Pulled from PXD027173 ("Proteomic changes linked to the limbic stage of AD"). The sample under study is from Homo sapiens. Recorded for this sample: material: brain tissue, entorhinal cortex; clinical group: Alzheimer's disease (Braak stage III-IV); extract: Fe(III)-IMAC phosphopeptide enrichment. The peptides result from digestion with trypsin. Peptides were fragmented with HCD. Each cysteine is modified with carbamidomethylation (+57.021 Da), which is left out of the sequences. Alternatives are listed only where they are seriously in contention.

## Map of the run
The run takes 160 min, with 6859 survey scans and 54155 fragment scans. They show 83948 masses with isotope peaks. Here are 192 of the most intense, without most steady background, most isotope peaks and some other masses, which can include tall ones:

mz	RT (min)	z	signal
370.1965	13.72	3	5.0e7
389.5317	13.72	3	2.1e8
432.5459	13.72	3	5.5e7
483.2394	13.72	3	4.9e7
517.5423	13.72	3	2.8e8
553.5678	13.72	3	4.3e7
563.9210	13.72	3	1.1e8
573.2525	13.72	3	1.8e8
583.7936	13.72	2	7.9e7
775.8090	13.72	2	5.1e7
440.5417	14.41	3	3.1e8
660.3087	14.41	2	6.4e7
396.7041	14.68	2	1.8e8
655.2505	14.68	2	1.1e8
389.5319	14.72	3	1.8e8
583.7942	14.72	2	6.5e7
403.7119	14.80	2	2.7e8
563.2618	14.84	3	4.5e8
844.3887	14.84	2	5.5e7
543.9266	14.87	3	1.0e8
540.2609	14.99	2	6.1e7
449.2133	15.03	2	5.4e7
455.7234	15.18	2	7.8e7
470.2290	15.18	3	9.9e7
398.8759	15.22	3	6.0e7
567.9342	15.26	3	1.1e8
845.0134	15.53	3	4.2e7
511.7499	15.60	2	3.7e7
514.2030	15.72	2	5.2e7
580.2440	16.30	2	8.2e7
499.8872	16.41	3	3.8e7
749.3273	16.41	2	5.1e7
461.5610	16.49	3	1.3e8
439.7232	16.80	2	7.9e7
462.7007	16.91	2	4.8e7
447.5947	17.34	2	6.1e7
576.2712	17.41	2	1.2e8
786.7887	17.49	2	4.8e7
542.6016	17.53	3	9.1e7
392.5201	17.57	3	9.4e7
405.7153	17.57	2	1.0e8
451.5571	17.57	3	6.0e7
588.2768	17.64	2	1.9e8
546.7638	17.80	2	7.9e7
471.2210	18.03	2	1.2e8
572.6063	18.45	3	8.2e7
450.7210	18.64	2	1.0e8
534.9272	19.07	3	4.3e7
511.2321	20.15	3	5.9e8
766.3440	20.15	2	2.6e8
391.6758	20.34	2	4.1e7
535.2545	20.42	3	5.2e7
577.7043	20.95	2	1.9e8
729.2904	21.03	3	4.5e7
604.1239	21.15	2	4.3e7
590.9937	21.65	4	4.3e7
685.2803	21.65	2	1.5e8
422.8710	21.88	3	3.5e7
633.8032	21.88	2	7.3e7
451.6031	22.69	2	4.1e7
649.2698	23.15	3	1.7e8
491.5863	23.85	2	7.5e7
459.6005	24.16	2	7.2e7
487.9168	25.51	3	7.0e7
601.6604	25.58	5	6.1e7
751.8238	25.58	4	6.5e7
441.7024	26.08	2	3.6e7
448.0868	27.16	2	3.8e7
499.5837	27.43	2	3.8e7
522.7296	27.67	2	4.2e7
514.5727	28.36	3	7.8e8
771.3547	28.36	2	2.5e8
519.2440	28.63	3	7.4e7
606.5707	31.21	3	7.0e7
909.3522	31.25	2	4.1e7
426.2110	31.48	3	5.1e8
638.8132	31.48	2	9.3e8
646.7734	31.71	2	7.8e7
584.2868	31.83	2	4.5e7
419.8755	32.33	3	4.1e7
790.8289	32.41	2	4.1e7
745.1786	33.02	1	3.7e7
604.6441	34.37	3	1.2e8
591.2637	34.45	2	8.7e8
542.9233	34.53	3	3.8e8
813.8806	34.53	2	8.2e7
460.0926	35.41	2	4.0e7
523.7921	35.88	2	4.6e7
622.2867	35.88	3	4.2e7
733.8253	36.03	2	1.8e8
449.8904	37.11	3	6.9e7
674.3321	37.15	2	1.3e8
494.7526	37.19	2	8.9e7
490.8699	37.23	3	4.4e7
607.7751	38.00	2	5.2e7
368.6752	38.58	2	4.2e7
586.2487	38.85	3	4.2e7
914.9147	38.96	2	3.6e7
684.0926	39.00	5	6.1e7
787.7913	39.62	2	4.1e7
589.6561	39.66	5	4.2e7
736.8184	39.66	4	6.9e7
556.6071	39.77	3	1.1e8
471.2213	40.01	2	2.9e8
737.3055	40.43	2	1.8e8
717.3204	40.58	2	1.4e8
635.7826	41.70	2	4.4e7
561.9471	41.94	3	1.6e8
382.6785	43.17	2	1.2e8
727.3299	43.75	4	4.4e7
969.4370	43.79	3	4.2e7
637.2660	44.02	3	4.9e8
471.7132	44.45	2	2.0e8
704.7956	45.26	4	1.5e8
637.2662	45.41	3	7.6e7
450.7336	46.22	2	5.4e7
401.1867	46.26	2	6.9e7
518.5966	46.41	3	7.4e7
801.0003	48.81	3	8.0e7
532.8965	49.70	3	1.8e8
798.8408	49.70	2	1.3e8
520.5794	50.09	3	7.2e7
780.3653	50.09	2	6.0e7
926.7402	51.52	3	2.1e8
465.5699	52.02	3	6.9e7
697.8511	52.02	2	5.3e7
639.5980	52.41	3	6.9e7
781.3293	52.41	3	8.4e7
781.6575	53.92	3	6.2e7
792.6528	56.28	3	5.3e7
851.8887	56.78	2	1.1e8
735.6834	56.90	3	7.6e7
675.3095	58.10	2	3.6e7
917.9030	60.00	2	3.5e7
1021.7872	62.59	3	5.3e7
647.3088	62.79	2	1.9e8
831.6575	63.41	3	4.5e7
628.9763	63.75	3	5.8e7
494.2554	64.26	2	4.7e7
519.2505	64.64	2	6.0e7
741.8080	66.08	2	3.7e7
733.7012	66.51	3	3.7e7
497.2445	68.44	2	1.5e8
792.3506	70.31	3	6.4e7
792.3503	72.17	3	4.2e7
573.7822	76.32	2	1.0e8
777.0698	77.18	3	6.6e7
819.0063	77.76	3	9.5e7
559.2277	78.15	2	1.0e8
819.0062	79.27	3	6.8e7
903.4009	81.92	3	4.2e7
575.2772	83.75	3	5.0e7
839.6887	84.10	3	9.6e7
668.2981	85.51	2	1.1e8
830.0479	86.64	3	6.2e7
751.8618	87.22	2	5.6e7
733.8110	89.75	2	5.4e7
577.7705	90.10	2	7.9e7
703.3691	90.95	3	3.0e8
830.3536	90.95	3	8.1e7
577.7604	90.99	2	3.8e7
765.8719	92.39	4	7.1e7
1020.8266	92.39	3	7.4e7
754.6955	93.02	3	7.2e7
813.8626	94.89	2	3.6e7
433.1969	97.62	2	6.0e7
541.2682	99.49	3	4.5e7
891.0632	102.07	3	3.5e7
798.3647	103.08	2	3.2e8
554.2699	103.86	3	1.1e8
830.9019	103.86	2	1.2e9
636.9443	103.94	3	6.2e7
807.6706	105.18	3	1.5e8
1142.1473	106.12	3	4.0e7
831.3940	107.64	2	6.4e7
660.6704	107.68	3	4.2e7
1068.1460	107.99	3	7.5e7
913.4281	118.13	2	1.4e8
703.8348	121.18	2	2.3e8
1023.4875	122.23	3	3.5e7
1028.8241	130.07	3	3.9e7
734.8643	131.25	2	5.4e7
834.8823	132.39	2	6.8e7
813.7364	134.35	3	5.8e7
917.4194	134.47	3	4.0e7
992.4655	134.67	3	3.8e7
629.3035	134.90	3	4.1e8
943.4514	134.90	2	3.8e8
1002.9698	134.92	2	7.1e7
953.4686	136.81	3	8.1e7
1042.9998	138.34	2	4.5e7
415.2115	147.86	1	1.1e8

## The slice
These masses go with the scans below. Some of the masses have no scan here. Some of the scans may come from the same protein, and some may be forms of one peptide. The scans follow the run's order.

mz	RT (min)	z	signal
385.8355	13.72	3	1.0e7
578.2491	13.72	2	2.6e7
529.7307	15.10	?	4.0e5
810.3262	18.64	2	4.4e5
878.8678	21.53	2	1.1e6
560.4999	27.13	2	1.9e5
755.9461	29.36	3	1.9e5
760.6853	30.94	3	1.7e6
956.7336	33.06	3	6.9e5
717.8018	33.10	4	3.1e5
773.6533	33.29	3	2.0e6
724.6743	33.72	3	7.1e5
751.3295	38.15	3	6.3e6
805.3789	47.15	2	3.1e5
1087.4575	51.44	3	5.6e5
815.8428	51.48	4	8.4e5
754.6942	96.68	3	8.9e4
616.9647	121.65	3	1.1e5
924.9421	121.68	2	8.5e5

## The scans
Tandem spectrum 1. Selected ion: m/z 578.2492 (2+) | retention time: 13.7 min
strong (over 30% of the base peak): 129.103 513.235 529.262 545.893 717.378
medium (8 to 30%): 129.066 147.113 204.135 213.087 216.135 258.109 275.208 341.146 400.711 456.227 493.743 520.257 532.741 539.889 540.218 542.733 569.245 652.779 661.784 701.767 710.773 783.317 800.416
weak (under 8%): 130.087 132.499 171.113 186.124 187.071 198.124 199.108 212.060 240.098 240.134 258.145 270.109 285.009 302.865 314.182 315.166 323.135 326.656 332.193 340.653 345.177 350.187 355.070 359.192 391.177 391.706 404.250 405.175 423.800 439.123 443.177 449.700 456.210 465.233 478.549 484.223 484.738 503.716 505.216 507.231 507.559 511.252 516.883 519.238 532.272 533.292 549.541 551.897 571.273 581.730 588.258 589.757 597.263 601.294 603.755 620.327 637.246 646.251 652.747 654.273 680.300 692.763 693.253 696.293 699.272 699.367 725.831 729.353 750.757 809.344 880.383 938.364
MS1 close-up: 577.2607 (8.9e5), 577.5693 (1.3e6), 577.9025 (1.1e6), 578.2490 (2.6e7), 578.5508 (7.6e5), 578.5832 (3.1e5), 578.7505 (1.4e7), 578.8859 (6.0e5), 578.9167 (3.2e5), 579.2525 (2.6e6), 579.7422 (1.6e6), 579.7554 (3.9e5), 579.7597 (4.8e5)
Peptide call: AGET[Phospho]PSEEKK
Assignment confidence: near certain
From: Neuromodulin (GAP43, P17677)
Fragment matches: 129.066 -> b2; 129.103 -> y1-H2O; 130.087 -> y1-NH3; 147.113 -> y1; 240.098 -> b3-H2O; 258.109 -> b3; 275.208 -> y2; 341.146 -> b4-H3PO4; 350.187 -> y6-H2O^2; 359.192 -> y6^2; 400.711 -> y7-H3PO4^2; 404.250 -> y3; 439.123 -> b4; 443.177 -> internal PSEE; 449.700 -> y7^2; 456.210 -> b9-H3PO4^2; 465.233 -> y8-H3PO4^2; 493.743 -> y9-H3PO4^2; 505.216 -> y8-H2O^2; 529.262 -> p-H3PO4^2; 533.292 -> y4; 542.733 -> y9^2; 569.245 -> p-H2O^2; 571.273 -> internal PSEEK; 620.327 -> y5; 654.273 -> b7-H3PO4; 699.367 -> y6-H2O; 717.378 -> y6; 783.317 -> b8-H3PO4; 800.416 -> y7-H3PO4; 880.383 -> y7-H2O

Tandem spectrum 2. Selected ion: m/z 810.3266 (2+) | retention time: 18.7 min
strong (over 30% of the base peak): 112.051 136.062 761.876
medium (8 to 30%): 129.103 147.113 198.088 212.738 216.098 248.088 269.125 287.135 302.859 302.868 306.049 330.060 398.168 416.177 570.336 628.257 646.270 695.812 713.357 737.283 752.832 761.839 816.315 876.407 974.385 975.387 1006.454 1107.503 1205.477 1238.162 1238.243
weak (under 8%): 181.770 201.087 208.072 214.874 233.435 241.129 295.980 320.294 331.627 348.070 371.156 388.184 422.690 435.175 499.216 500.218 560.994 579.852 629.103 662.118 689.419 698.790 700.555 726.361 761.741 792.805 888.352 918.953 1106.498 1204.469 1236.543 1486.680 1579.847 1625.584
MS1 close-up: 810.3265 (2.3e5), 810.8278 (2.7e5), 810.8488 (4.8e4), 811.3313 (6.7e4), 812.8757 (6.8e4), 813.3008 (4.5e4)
Peptide call: AGSAETESATKAS[Phospho]TDN
Assignment confidence: toss-up
Also possible: AGSAETESATKAST[Phospho]DN, long shot; AGSAETESAT[Phospho]KASTDN, long shot
Same sequence; the site is what is uncertain.
From: Neuromodulin (GAP43, P17677)
Fragment matches, assuming the first: 198.088 -> b3-H2O; 216.098 -> b3; 248.088 -> y2; 269.125 -> b4-H2O; 287.135 -> b4; 388.184 -> a5; 398.168 -> b5-H2O; 416.177 -> b5; 435.175 -> y8-H2O^2; 499.216 -> b6-H2O; 628.257 -> b7-H2O; 646.270 -> b7; 816.315 -> y7; 876.407 -> y9-H3PO4; 974.385 -> y9; 975.387 -> y9 iso1; 1106.498 -> y11-H3PO4; 1204.469 -> y11

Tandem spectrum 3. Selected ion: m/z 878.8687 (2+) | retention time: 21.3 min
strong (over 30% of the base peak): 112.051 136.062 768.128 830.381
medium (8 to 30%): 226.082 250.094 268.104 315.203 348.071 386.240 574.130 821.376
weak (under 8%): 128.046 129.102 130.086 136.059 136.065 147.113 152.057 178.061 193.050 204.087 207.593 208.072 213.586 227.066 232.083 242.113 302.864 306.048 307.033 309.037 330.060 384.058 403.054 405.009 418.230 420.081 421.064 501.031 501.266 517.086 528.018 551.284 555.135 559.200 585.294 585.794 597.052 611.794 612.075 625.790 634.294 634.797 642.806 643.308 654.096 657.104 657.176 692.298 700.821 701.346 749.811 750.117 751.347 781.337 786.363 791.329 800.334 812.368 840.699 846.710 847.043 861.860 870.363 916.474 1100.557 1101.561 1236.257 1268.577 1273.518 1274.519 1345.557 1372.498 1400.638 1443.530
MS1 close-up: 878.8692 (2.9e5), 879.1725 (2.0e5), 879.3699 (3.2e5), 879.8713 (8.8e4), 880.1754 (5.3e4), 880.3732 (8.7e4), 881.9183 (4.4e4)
Peptide call: AS[Phospho]TDN[Deamidated]SPSSKAEDAPAK
Assignment confidence: likely
From: Neuromodulin (GAP43, P17677), if the peptide is right
Fragment matches: 129.102 -> y1-H2O; 130.086 -> y1-NH3; 147.113 -> y1; 242.113 -> b3-H3PO4; 315.203 -> y3; 386.240 -> y4; 501.266 -> y5; 559.200 -> b6-H3PO4; 585.294 -> y12-H2O^2; 642.806 -> y13-H2O^2; 657.176 -> b6; 701.346 -> y7; 916.474 -> y9; 1100.557 -> y11; 1273.518 -> b13-H3PO4

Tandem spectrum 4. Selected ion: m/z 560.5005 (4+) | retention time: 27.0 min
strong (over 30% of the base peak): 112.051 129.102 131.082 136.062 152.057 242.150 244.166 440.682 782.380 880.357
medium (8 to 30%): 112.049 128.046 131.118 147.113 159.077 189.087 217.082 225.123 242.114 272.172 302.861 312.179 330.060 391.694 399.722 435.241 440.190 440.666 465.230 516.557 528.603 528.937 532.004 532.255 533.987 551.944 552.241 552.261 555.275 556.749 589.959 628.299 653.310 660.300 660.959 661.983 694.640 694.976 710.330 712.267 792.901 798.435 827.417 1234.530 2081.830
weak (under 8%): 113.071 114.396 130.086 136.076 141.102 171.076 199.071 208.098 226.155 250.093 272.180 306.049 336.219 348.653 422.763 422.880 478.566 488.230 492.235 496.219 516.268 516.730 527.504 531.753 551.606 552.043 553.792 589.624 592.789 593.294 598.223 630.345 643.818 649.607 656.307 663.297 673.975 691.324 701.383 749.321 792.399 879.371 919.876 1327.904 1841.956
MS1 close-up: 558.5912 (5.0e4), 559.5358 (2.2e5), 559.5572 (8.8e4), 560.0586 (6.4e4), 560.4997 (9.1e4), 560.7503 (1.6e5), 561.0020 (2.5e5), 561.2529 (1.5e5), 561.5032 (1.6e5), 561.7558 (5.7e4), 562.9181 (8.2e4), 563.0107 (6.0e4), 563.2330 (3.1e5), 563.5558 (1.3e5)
Peptide call: ASTDNS[Phospho]PSSKAEDAPAKEEPK
Assignment confidence: likely
From: Neuromodulin (GAP43, P17677), if the peptide is right
Fragment matches: 129.102 -> y1-H2O; 130.086 -> y1-NH3; 131.082 -> a2; 147.113 -> y1; 159.077 -> b2; 226.155 -> y2-H2O; 242.114 -> b3-H2O; 244.166 -> y2; 399.722 -> y7^2; 435.241 -> y8^2; 528.603 -> y15^3; 592.789 -> y11^2; 593.294 -> y11^2 iso1; 630.345 -> y5; 701.383 -> y6; 712.267 -> b14-H2O^2; 792.399 -> y15^2; 798.435 -> y7

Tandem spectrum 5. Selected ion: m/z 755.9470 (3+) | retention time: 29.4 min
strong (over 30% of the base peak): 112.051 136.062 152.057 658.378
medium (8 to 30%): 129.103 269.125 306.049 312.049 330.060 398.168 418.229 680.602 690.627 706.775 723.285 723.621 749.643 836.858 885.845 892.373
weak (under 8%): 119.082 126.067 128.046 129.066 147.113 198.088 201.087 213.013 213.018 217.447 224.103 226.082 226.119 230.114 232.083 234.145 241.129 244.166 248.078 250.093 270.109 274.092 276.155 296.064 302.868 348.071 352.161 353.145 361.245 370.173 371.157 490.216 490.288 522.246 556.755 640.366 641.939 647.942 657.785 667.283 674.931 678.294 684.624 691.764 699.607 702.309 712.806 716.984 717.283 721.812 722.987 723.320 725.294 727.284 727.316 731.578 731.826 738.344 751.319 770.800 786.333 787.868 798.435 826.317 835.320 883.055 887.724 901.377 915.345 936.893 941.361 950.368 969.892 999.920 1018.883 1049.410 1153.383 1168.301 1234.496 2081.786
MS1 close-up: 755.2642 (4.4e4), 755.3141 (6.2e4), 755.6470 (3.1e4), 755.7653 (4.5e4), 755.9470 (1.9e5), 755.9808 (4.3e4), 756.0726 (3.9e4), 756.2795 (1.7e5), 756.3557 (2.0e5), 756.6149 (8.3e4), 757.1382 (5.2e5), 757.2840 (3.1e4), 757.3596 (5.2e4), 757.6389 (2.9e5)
Peptide call: AGS[Phospho]AETESATKAS[Phospho]TDNS[Phospho]PSSK
Assignment confidence: likely
Also possible: AGS[Phospho]AETESATKAS[Phospho]T[Phospho]DNSPSSK, long shot; AGS[Phospho]AETESATKAST[Phospho]DNS[Phospho]PSSK, long shot
Same sequence; the site is what is uncertain.
From: Neuromodulin (GAP43, P17677)
Fragment matches, assuming the first: 129.066 -> b2; 129.103 -> y1-H2O; 147.113 -> y1; 198.088 -> b3-H3PO4; 234.145 -> y2; 269.125 -> b4-H3PO4; 296.064 -> b3; 398.168 -> b5-H3PO4; 418.229 -> y4; 678.294 -> y13-H3PO4^2; 691.764 -> y12^2; 721.812 -> y14-H3PO4^2; 723.285 -> p-H3PO4^3; 723.621 -> p-H3PO4^3 iso1; 727.284 -> y13^2; 770.800 -> y14^2; 786.333 -> b9-H3PO4; 826.317 -> y15-H2O^2; 835.320 -> y15^2; 836.858 -> y16-H3PO4^2; 885.845 -> y16^2; 901.377 -> y17-H3PO4^2; 915.345 -> y8; 936.893 -> y18-H3PO4^2; 941.361 -> y17-H2O^2; 950.368 -> y17^2; 1153.383 -> y10

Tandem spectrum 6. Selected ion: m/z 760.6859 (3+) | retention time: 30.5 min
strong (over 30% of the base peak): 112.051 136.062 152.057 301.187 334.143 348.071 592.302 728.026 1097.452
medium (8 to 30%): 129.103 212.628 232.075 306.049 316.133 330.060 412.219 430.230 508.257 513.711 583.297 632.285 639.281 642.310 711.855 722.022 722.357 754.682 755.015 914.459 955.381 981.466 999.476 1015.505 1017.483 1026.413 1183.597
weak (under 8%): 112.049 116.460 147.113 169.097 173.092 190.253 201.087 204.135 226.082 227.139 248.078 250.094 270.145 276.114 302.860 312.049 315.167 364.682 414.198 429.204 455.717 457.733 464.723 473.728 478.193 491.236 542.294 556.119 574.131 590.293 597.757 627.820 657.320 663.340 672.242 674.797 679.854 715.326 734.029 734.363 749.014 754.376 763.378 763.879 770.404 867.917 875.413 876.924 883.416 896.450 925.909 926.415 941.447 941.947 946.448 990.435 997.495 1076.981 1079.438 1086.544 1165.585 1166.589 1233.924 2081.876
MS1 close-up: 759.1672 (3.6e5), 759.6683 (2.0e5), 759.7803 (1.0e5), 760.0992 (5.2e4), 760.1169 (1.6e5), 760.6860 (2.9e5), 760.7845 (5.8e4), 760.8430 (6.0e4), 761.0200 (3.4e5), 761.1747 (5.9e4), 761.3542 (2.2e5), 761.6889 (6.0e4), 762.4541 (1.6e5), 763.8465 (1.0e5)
Peptide call: KGEGT[Phospho]TTAEAAPATGSKPDEPGK
Assignment confidence: toss-up
Also possible: KGEGTTT[Phospho]AEAAPATGSKPDEPGK, long shot; KGEGTT[Phospho]TAEAAPATGSKPDEPGK, long shot
Same sequence; the site is what is uncertain.
From: Neuromodulin (GAP43, P17677)
Fragment matches, assuming the first: 129.103 -> y1-H2O; 147.113 -> y1; 169.097 -> b2-NH3; 173.092 -> internal TA; 201.087 -> internal AE; 204.135 -> y2; 270.145 -> internal PAT; 301.187 -> y3; 315.167 -> b3; 364.682 -> b8-H3PO4^2; 412.219 -> y4-H2O; 414.198 -> internal PATGS; 429.204 -> b9-H3PO4^2; 430.230 -> y4; 457.733 -> y9^2; 464.723 -> b10-H3PO4^2; 478.193 -> b9^2; 508.257 -> y10^2; 513.711 -> b10^2; 542.294 -> internal PATGSK; 583.297 -> y12-H2O^2; 592.302 -> y12^2; 597.757 -> b12^2; 627.820 -> y13^2; 642.310 -> y6; 657.320 -> b7-H3PO4; 663.340 -> y14^2; 674.797 -> b14-H2O^2; 728.026 -> p-H3PO4^3; 754.376 -> y16-H2O^2; 754.682 -> p-H2O^3; 755.015 -> p-NH3^3; 763.378 -> y16^2; 763.879 -> y16^2 iso1; 770.404 -> y7; 876.924 -> b19-H3PO4^2; 896.450 -> y9-H2O; 914.459 -> y9; 925.909 -> b19^2; 926.415 -> b19^2 iso1; 941.447 -> b20-H3PO4^2; 941.947 -> b20-H3PO4^2 iso1; 955.381 -> b9; 990.435 -> b20^2; 997.495 -> y10-H2O; 999.476 -> b11-H3PO4; 1015.505 -> y10; 1026.413 -> b10; 1079.438 -> b11-H2O; 1086.544 -> y11; 1097.452 -> b11; 1165.585 -> y12-H2O; 1166.589 -> y12-H2O iso1; 1183.597 -> y12

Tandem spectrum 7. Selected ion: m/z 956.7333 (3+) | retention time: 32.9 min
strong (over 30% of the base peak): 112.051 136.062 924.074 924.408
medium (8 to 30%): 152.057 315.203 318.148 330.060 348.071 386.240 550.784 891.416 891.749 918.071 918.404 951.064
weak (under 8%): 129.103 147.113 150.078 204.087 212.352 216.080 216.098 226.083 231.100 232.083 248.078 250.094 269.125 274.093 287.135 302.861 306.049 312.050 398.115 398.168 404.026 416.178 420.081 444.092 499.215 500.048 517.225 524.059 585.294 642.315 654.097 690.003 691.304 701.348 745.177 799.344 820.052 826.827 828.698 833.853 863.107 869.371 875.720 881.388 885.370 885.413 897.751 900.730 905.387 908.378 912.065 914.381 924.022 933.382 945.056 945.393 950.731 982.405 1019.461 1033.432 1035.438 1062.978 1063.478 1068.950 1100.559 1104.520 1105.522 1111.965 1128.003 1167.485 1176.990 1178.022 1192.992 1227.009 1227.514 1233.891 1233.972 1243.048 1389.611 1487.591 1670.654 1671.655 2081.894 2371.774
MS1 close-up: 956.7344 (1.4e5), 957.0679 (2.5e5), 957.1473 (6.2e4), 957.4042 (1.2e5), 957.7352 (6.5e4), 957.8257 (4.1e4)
Peptide call: AGSAETESATKAS[Phospho]TDNS[Phospho]PSSKAEDAPAK
Assignment confidence: very likely
From: Neuromodulin (GAP43, P17677)
Fragment matches: 129.103 -> y1-H2O; 147.113 -> y1; 216.098 -> b3; 269.125 -> b4-H2O; 287.135 -> b4; 315.203 -> y3; 386.240 -> y4; 398.168 -> b5-H2O; 416.178 -> b5; 499.215 -> b6-H2O; 517.225 -> b6; 550.784 -> y11^2; 585.294 -> y12-H3PO4^2; 642.315 -> y13-H3PO4^2; 691.304 -> y13^2; 701.348 -> y7; 799.344 -> y15^2; 833.853 -> y16-H3PO4^2; 869.371 -> y17-H3PO4^2; 905.387 -> b10; 924.074 -> p-H3PO4^3; 924.408 -> p-H3PO4^3 iso1; 950.731 -> p-H2O^3; 951.064 -> p-NH3^3; 982.405 -> y18^2; 1019.461 -> y20-H3PO4^2; 1035.438 -> b21-H3PO4^2; 1062.978 -> y21-H3PO4^2; 1063.478 -> y21-H3PO4^2 iso1; 1100.559 -> y11; 1104.520 -> b12; 1105.522 -> b12 iso1; 1111.965 -> y21^2; 1167.485 -> y22-H2O^2; 1178.022 -> y23-H3PO4^2; 1192.992 -> b24-H3PO4^2; 1227.009 -> y23^2; 1227.514 -> y23^2 iso1; 1389.611 -> b15-H3PO4; 1487.591 -> b15; 1670.654 -> b17-H3PO4; 1671.655 -> b17-H3PO4 iso1

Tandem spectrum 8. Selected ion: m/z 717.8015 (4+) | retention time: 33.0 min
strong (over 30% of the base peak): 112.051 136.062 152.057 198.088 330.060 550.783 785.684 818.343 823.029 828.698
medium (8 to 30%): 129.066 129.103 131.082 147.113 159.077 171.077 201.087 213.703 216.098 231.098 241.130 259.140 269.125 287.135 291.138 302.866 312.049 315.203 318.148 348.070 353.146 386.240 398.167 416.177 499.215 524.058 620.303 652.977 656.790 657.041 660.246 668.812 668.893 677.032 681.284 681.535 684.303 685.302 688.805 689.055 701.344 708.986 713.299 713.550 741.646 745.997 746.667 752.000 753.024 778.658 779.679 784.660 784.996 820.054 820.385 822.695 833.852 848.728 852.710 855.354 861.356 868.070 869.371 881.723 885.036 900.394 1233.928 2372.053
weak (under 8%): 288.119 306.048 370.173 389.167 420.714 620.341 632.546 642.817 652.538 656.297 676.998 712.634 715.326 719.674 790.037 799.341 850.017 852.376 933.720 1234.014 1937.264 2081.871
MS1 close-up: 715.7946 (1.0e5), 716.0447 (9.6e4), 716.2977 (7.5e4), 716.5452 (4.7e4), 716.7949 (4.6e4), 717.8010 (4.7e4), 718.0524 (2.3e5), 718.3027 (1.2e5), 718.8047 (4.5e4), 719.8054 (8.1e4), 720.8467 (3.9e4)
The same neutral mass as scan 7, in a different charge state and at about the same time. Shared peaks include that scan's b4, b5, y1, y3, y4, y7, y11^2 and y15^2.
Peptide call: AGSAETESATKAS[Phospho]TDNS[Phospho]PSSKAEDAPAK
Assignment confidence: likely
Also possible: AGSAETESATKAS[Phospho]T[Phospho]DNSPSSKAEDAPAK, long shot; AGSAETESATKAST[Phospho]DNS[Phospho]PSSKAEDAPAK, long shot
Same sequence; the site is what is uncertain.
From: Neuromodulin (GAP43, P17677)
Fragment matches, assuming the first: 129.066 -> b2; 129.103 -> y1-H2O; 147.113 -> y1; 198.088 -> b3-H2O; 216.098 -> b3; 259.140 -> a4; 269.125 -> b4-H2O; 287.135 -> b4; 288.119 -> internal SAE; 315.203 -> y3; 386.240 -> y4; 389.167 -> internal SAET; 398.167 -> b5-H2O; 416.177 -> b5; 499.215 -> b6-H2O; 550.783 -> y11^2; 701.344 -> y7; 712.634 -> y20^3; 713.299 -> p-H2O^4; 713.550 -> p-NH3^4; 741.646 -> y21^3; 784.660 -> y22^3; 784.996 -> y22^3 iso1; 799.341 -> y15^2; 818.343 -> y23^3; 833.852 -> y16-H3PO4^2; 861.356 -> y24^3; 869.371 -> y17-H3PO4^2; 885.036 -> y25^3

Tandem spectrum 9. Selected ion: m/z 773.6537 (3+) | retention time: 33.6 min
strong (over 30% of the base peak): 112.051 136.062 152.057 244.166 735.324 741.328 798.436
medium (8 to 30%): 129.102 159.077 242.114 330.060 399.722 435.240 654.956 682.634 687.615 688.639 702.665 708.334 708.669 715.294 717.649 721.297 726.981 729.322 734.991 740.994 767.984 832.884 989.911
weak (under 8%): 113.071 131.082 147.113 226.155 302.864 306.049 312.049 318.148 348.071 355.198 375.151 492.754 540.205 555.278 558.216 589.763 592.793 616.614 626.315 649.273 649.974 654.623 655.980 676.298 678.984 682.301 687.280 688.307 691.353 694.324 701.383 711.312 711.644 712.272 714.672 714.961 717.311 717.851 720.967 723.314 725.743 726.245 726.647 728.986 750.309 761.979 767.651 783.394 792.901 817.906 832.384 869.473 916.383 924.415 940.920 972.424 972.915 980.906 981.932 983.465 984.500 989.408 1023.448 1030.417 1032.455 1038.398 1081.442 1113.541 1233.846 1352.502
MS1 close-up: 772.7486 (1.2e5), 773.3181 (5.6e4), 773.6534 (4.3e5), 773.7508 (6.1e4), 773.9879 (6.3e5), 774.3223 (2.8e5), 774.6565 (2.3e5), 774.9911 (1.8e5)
Peptide call: ASTDNS[Phospho]PSS[Phospho]KAEDAPAKEEPK
Assignment confidence: very likely
Also possible: ASTDNS[Phospho]PS[Phospho]SKAEDAPAKEEPK, long shot
Same sequence; the site is what is uncertain.
From: Neuromodulin (GAP43, P17677)
Fragment matches, assuming the first: 129.102 -> y1-H2O; 131.082 -> a2; 147.113 -> y1; 159.077 -> b2; 226.155 -> y2-H2O; 242.114 -> b3-H2O; 244.166 -> y2; 355.198 -> y3-H2O; 375.151 -> b4; 399.722 -> y7^2; 435.240 -> y8^2; 492.754 -> y9^2; 555.278 -> internal PAKEE; 558.216 -> b6-H3PO4; 592.793 -> y11^2; 687.280 -> y18^3; 691.353 -> y13-H3PO4^2; 701.383 -> y6; 712.272 -> b14-H3PO4^2; 720.967 -> y19^3; 725.743 -> b13^2; 726.245 -> b13^2 iso1; 740.994 -> p-H3PO4^3; 767.651 -> p-H2O^3; 767.984 -> p-NH3^3; 783.394 -> y15-H3PO4^2; 798.436 -> y7; 832.384 -> y15^2; 832.884 -> y15^2 iso1; 869.473 -> y8; 984.500 -> y9; 989.408 -> b19-H3PO4^2; 989.911 -> b19-H3PO4^2 iso1; 1030.417 -> y18^2; 1038.398 -> b19^2; 1113.541 -> y10; 1352.502 -> b13-H3PO4

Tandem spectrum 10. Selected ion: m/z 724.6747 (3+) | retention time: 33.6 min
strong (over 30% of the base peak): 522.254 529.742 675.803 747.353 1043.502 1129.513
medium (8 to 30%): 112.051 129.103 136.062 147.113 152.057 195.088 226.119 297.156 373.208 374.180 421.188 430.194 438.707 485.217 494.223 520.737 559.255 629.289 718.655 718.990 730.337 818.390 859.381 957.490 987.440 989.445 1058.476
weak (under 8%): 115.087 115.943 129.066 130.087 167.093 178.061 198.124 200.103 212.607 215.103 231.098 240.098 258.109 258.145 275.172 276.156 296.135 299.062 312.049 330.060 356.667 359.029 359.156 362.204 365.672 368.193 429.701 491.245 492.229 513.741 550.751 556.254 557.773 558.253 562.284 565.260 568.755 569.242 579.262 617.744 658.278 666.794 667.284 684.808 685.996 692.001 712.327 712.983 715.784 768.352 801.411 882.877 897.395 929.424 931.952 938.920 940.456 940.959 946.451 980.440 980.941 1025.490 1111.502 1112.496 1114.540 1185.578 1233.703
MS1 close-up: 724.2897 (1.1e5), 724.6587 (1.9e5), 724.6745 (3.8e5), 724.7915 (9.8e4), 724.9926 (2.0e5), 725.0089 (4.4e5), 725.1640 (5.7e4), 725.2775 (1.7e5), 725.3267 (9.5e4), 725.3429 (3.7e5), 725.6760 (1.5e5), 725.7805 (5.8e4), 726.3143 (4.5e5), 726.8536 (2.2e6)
Peptide call: KGEGDAATEQAAPQAPASSEEK
Assignment confidence: near certain
From: Neuromodulin (GAP43, P17677)
Fragment matches: 129.103 -> y1-H2O; 130.087 -> y1-NH3; 147.113 -> y1; 198.124 -> internal PQ-CO; 200.103 -> internal QA; 226.119 -> internal PQ; 231.098 -> internal TE; 240.098 -> internal EQ-H2O; 258.109 -> internal EQ; 258.145 -> y2-H2O; 276.156 -> y2; 297.156 -> b3-H2O; 356.667 -> b8-H2O^2; 359.156 -> internal TEQ; 365.672 -> b8^2; 368.193 -> internal QAAP; 374.180 -> y7^2; 421.188 -> b9-H2O^2; 430.194 -> b9^2; 485.217 -> b10-H2O^2; 492.229 -> y4; 494.223 -> b10^2; 513.741 -> y10-NH3^2; 520.737 -> b11-H2O^2; 522.254 -> y10^2; 529.742 -> b11^2; 556.254 -> b12-H2O^2; 557.773 -> y11^2; 558.253 -> b6; 565.260 -> b12^2; 579.262 -> y5; 629.289 -> b7; 712.327 -> b8-H2O; 730.337 -> b8; 747.353 -> y7; 818.390 -> y8; 859.381 -> b9; 929.424 -> y19^2; 946.451 -> y9; 987.440 -> b10; 1025.490 -> y10-H2O; 1043.502 -> y10; 1058.476 -> b11; 1111.502 -> b12-H2O; 1112.496 -> b12-NH3; 1114.540 -> y11; 1129.513 -> b12; 1185.578 -> y12

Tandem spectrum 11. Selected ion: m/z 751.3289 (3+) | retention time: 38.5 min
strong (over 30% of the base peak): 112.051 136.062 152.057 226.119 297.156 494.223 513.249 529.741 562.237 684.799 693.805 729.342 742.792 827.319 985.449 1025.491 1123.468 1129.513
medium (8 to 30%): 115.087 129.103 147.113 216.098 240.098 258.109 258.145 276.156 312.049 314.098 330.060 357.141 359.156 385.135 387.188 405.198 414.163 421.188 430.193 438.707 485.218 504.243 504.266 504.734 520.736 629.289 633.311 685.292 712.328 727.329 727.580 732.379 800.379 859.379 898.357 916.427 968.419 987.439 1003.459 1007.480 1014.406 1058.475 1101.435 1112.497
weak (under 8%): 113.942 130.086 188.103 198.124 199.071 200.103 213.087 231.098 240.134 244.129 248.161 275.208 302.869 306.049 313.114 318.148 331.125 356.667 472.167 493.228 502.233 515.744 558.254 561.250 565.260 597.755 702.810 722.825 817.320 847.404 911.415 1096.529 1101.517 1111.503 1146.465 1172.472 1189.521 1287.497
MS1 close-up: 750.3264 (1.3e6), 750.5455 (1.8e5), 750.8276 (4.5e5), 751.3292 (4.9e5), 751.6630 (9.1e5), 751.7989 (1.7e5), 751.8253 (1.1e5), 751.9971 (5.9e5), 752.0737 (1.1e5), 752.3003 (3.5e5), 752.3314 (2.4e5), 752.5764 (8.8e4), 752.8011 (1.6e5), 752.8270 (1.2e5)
Against scan 10, this peptide measures about 79.96 Da heavier. Recurring here: that scan's b10, b10^2, b11, b11^2, b12, b12^2, y1 and y2. Shifted by that mass, divided by the ion's charge: that scan's y7 to 827.319, y7^2 to 414.163, y8 to 898.357, y10 to 1123.468, y10^2 to 562.237.
Peptide call: KGEGDAATEQAAPQAPAS[Phospho]SEEK
Assignment confidence: toss-up
Also possible: KGEGDAATEQAAPQAPASS[Phospho]EEK, long shot
Same sequence; the site is what is uncertain.
From: Neuromodulin (GAP43, P17677)
Fragment matches, assuming the first: 129.103 -> y1-H2O; 130.086 -> y1-NH3; 147.113 -> y1; 198.124 -> internal PQ-CO; 200.103 -> internal QA; 213.087 -> internal TE-H2O; 226.119 -> internal PQ; 231.098 -> internal TE; 240.098 -> internal EQ-H2O; 240.134 -> internal AAP; 244.129 -> internal AAT; 258.109 -> internal EQ; 258.145 -> y2-H2O; 276.156 -> y2; 297.156 -> b3-H2O; 356.667 -> b8-H2O^2; 359.156 -> internal TEQ; 387.188 -> y3-H2O; 405.198 -> y3; 414.163 -> y7^2; 421.188 -> b9-H2O^2; 430.193 -> b9^2; 485.218 -> b10-H2O^2; 494.223 -> b10^2; 513.249 -> y10-H3PO4^2; 520.736 -> b11-H2O^2; 529.741 -> b11^2; 558.254 -> b6; 561.250 -> y5-H3PO4; 562.237 -> y10^2; 565.260 -> b12^2; 597.755 -> y11^2; 629.289 -> b7; 712.328 -> b8-H2O; 729.342 -> y7-H3PO4; 800.379 -> y8-H3PO4; 827.319 -> y7; 859.379 -> b9; 898.357 -> y8; 987.439 -> b10; 1025.491 -> y10-H3PO4; 1058.475 -> b11; 1096.529 -> y11-H3PO4; 1101.517 -> a12; 1111.503 -> b12-H2O; 1112.497 -> b12-H2O iso1; 1123.468 -> y10; 1129.513 -> b12

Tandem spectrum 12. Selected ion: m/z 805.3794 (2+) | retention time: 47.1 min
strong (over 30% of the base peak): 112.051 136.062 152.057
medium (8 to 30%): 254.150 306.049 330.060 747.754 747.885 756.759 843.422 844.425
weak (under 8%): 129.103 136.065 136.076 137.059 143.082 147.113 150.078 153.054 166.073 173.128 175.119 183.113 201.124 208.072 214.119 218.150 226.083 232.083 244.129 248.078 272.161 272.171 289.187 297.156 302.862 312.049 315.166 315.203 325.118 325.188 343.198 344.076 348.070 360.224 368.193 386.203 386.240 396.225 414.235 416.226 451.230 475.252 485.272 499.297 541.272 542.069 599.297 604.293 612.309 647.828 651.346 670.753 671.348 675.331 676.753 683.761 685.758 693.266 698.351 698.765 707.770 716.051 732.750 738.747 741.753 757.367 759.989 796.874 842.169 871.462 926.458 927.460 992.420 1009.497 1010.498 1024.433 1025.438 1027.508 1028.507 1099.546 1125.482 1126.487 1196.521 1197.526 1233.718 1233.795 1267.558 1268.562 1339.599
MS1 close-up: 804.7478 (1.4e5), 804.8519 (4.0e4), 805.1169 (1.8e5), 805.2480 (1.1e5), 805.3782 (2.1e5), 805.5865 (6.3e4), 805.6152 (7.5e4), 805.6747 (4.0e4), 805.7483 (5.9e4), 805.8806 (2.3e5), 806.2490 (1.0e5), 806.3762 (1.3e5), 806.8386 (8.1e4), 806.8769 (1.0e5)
Peptide call: VTAAAATT[Phospho]PAAEDAAAK
Assignment confidence: near certain
From: Neuromodulin (GAP43, P17677)
Fragment matches: 129.103 -> y1-H2O; 147.113 -> y1; 173.128 -> a2; 183.113 -> b2-H2O; 201.124 -> b2; 218.150 -> y2; 254.150 -> b3-H2O; 272.161 -> b3; 289.187 -> y3; 315.203 -> a4; 325.188 -> b4-H2O; 343.198 -> b4; 360.224 -> y4; 386.240 -> a5; 396.225 -> b5-H2O; 414.235 -> b5; 475.252 -> y5; 485.272 -> b6; 604.293 -> y6; 675.331 -> y7; 843.422 -> y9; 926.458 -> y10-H3PO4; 927.460 -> y10-H3PO4 iso1; 1024.433 -> y10; 1027.508 -> y11-H3PO4; 1125.482 -> y11; 1196.521 -> y12; 1267.558 -> y13

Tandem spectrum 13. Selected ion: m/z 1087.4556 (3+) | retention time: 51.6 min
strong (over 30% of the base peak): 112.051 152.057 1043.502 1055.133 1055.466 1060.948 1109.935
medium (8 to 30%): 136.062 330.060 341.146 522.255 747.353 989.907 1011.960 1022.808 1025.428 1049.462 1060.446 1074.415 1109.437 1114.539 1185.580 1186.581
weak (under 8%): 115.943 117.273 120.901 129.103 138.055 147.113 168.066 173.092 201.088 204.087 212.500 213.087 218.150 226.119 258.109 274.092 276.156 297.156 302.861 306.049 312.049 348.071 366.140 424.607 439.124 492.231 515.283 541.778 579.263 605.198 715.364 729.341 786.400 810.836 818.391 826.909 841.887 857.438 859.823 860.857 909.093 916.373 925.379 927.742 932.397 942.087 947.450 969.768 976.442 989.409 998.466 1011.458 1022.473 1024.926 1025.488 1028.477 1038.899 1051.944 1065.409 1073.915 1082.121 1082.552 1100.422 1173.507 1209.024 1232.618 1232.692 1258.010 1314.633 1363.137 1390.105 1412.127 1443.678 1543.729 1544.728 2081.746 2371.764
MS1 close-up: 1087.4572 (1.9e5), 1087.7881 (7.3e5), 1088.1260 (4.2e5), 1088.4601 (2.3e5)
Relative to scan 1, this peptide measures about 2104.86 Da heavier. Recurring here: that scan's b3, b4 and y1.
Peptide call: AGET[Phospho]PS[Phospho]EEKKGEGDAATEQAAPQAPASSEEK
Assignment confidence: very likely
Also possible: AGET[Phospho]PSEEKKGEGDAAT[Phospho]EQAAPQAPASSEEK, long shot
Same sequence; the site is what is uncertain.
From: Neuromodulin (GAP43, P17677)
Fragment matches, assuming the first: 129.103 -> y1-H2O; 147.113 -> y1; 258.109 -> b3; 276.156 -> y2; 297.156 -> internal APQ; 341.146 -> b4-H3PO4; 439.124 -> b4; 492.231 -> y4; 515.283 -> internal EEKK; 522.255 -> y10^2; 579.263 -> y5; 605.198 -> b6-H3PO4; 729.341 -> y7-H2O; 747.353 -> y7; 818.391 -> y8; 860.857 -> b17-H3PO4^2; 925.379 -> b18-H3PO4^2; 989.409 -> b19-H3PO4^2; 1024.926 -> b20-H3PO4^2; 1025.428 -> b20-H3PO4^2 iso1; 1025.488 -> y10-H2O; 1043.502 -> y10; 1060.446 -> b21-H3PO4^2; 1065.409 -> b20-NH3^2; 1073.915 -> b20^2; 1100.422 -> b21-H2O^2; 1109.437 -> b21^2; 1114.539 -> y11; 1185.580 -> y12; 1186.581 -> y12 iso1; 1543.729 -> y15; 1544.728 -> y15 iso1

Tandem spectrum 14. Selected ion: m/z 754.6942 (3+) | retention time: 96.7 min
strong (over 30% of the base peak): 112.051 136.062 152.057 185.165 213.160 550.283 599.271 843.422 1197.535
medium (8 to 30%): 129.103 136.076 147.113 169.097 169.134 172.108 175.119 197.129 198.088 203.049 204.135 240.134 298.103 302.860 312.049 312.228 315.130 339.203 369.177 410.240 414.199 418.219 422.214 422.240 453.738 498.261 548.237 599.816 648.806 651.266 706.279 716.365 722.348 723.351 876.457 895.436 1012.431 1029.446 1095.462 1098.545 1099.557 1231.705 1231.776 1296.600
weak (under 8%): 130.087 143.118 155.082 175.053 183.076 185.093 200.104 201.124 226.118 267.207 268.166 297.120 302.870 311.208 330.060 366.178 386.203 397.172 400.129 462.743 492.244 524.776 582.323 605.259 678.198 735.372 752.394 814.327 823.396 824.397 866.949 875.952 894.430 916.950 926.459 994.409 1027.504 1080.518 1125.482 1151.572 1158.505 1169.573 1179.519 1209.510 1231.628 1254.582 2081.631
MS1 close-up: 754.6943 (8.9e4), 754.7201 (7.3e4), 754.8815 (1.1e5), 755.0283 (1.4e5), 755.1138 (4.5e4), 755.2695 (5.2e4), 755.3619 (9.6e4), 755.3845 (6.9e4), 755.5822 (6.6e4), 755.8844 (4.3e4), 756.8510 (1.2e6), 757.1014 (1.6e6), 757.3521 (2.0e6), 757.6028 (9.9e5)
Relative to scan 12, the neutral mass is about 652.32 Da heavier. Recurring here: that scan's y1, y9 and y11.
Peptide call: QADVPAAVTAAAATT[Phospho]PAAEDAAAK
Assignment confidence: likely
Also possible: QADVPAAVTAAAAT[Phospho]TPAAEDAAAK, long shot; QADVPAAVT[Phospho]AAAATTPAAEDAAAK, long shot
Same sequence; the site is what is uncertain.
From: Neuromodulin (GAP43, P17677)
Fragment matches, assuming the first: 129.103 -> y1-H2O; 130.087 -> y1-NH3; 147.113 -> y1; 172.108 -> a2; 183.076 -> b2-NH3; 200.104 -> b2; 201.124 -> y2-NH3; 297.120 -> b3-H2O; 298.103 -> b3-NH3; 315.130 -> b3; 386.203 -> a4; 397.172 -> b4-NH3; 414.199 -> b4; 422.214 -> y9^2; 735.372 -> b8-NH3; 752.394 -> b8; 843.422 -> y9; 875.952 -> y20-H3PO4^2; 876.457 -> y20-H3PO4^2 iso1; 926.459 -> y10-H3PO4; 1027.504 -> y11-H3PO4; 1098.545 -> y12-H3PO4; 1125.482 -> y11; 1169.573 -> y13-H3PO4

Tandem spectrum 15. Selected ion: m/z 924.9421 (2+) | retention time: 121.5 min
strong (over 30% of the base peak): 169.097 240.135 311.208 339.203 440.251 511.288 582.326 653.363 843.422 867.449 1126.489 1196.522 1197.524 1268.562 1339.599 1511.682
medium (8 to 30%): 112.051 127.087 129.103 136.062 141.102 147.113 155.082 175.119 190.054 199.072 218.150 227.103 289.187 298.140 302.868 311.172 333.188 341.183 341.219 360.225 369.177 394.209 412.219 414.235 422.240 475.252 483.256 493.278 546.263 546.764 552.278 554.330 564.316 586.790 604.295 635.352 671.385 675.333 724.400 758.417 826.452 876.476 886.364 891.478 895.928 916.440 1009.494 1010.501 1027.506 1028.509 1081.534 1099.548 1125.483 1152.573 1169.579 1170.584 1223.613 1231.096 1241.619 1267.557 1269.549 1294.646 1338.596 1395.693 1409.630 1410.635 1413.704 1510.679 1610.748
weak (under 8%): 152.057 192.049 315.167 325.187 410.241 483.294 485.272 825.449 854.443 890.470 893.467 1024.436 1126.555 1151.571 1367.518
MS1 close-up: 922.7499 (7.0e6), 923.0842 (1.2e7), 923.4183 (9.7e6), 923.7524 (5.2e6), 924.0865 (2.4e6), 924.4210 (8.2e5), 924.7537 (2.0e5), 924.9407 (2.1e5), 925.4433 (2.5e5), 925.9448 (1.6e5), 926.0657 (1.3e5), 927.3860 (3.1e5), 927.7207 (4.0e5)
Against scan 12, this peptide measures about 239.13 Da heavier. Shared peaks include that scan's y5, y6, y7, y9, y10, y11, y12 and y13. Shifted by that mass: that scan's b2 to 440.251 (b5 here), b3 to 511.288 (b6 here), b4 to 582.326 (b7 here), b5 to 653.363 (b8 here), b6 to 724.400 (b9 here).
Peptide call: PAAVTAAAATT[Phospho]PAAEDAAAK
Assignment confidence: near certain
From: Neuromodulin (GAP43, P17677)
Fragment matches: 129.103 -> y1-H2O; 141.102 -> a2; 147.113 -> y1; 169.097 -> b2; 218.150 -> y2; 240.135 -> b3; 289.187 -> y3; 311.208 -> a4; 315.167 -> internal TAAA; 339.203 -> b4; 360.225 -> y4; 369.177 -> internal PAAE; 422.240 -> b5-H2O; 440.251 -> b5; 475.252 -> y5; 483.294 -> a6; 493.278 -> b6-H2O; 511.288 -> b6; 554.330 -> a7; 564.316 -> b7-H2O; 582.326 -> b7; 604.295 -> y6; 635.352 -> b8-H2O; 653.363 -> b8; 675.333 -> y7; 724.400 -> b9; 825.449 -> b10; 843.422 -> y9; 1024.436 -> y10; 1027.506 -> y11-H3PO4; 1028.509 -> y11-H3PO4 iso1; 1125.483 -> y11; 1169.579 -> y13-H3PO4; 1170.584 -> y13-H3PO4 iso1; 1196.522 -> y12; 1197.524 -> y12 iso1; 1267.557 -> y13; 1338.596 -> y14; 1409.630 -> y15; 1510.679 -> y16

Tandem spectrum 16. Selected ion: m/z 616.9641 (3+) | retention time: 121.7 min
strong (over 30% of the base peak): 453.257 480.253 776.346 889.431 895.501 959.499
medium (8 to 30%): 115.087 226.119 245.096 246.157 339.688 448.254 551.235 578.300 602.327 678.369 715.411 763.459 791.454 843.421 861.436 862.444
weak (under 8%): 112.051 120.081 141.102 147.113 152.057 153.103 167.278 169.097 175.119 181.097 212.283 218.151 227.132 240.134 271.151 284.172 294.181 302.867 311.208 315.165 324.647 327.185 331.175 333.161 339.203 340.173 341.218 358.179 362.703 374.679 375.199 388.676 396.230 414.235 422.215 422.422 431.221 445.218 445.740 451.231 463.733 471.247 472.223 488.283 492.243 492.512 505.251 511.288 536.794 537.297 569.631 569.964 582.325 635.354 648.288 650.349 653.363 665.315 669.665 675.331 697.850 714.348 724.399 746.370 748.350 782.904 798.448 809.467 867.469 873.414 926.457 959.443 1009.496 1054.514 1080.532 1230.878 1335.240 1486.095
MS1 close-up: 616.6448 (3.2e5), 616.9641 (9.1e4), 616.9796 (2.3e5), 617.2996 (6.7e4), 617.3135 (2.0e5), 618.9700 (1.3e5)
The same neutral mass as scan 15, in a different charge state and at about the same time. Recurring here: that scan's b6, b7, b8, b9, y1, y2, y7 and y9.
Peptide call: PAAVTAAAATT[Phospho]PAAEDAAAK
Assignment confidence: very likely
Also possible: PAAVTAAAAT[Phospho]TPAAEDAAAK, long shot
Same sequence; the site is what is uncertain.
From: Neuromodulin (GAP43, P17677)
Fragment matches, assuming the first: 141.102 -> a2; 147.113 -> y1; 169.097 -> b2; 218.151 -> y2; 240.134 -> b3; 311.208 -> a4; 339.203 -> b4; 422.215 -> y9^2; 463.733 -> y10-H3PO4^2; 511.288 -> b6; 582.325 -> b7; 635.354 -> b8-H2O; 653.363 -> b8; 675.331 -> y7; 724.399 -> b9; 746.370 -> y8; 843.421 -> y9; 926.457 -> y10-H3PO4

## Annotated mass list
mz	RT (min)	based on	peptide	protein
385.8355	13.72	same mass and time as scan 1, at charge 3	AGET[Phospho]PSEEKK	GAP43
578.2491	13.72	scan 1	AGET[Phospho]PSEEKK	GAP43
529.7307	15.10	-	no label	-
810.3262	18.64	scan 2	AGSAETESATKAS[Phospho]TDN (site uncertain)	GAP43
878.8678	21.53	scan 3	AS[Phospho]TDN[Deamidated]SPSSKAEDAPAK (uncertain)	GAP43, if the peptide is right
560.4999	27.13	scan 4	ASTDNS[Phospho]PSSKAEDAPAKEEPK (uncertain)	GAP43, if the peptide is right
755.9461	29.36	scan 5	AGS[Phospho]AETESATKAS[Phospho]TDNS[Phospho]PSSK (site uncertain)	GAP43
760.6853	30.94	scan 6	KGEGT[Phospho]TTAEAAPATGSKPDEPGK (site uncertain)	GAP43
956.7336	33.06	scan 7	AGSAETESATKAS[Phospho]TDNS[Phospho]PSSKAEDAPAK	GAP43
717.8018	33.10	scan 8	AGSAETESATKAS[Phospho]TDNS[Phospho]PSSKAEDAPAK (site uncertain)	GAP43
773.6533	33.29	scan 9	ASTDNS[Phospho]PSS[Phospho]KAEDAPAKEEPK (site uncertain)	GAP43
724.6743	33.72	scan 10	KGEGDAATEQAAPQAPASSEEK	GAP43
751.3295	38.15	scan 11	KGEGDAATEQAAPQAPAS[Phospho]SEEK (site uncertain)	GAP43
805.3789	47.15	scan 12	VTAAAATT[Phospho]PAAEDAAAK	GAP43
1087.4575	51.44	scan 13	AGET[Phospho]PS[Phospho]EEKKGEGDAATEQAAPQAPASSEEK (site uncertain)	GAP43
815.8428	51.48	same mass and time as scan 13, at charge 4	AGET[Phospho]PS[Phospho]EEKKGEGDAATEQAAPQAPASSEEK (site uncertain)	GAP43
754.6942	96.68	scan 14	QADVPAAVTAAAATT[Phospho]PAAEDAAAK (site uncertain)	GAP43
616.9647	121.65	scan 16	PAAVTAAAATT[Phospho]PAAEDAAAK (site uncertain)	GAP43
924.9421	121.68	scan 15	PAAVTAAAATT[Phospho]PAAEDAAAK	GAP43

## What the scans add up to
- Scans 1, 2, 5, 6, 7, 8, 9, 10, 11, 12, 13, 14, 15 and 16: 11 peptides of Neuromodulin (GAP43, P17677). These scans cover residues 81-190 of its 238 residues. Scans 3 and 4 may belong here too.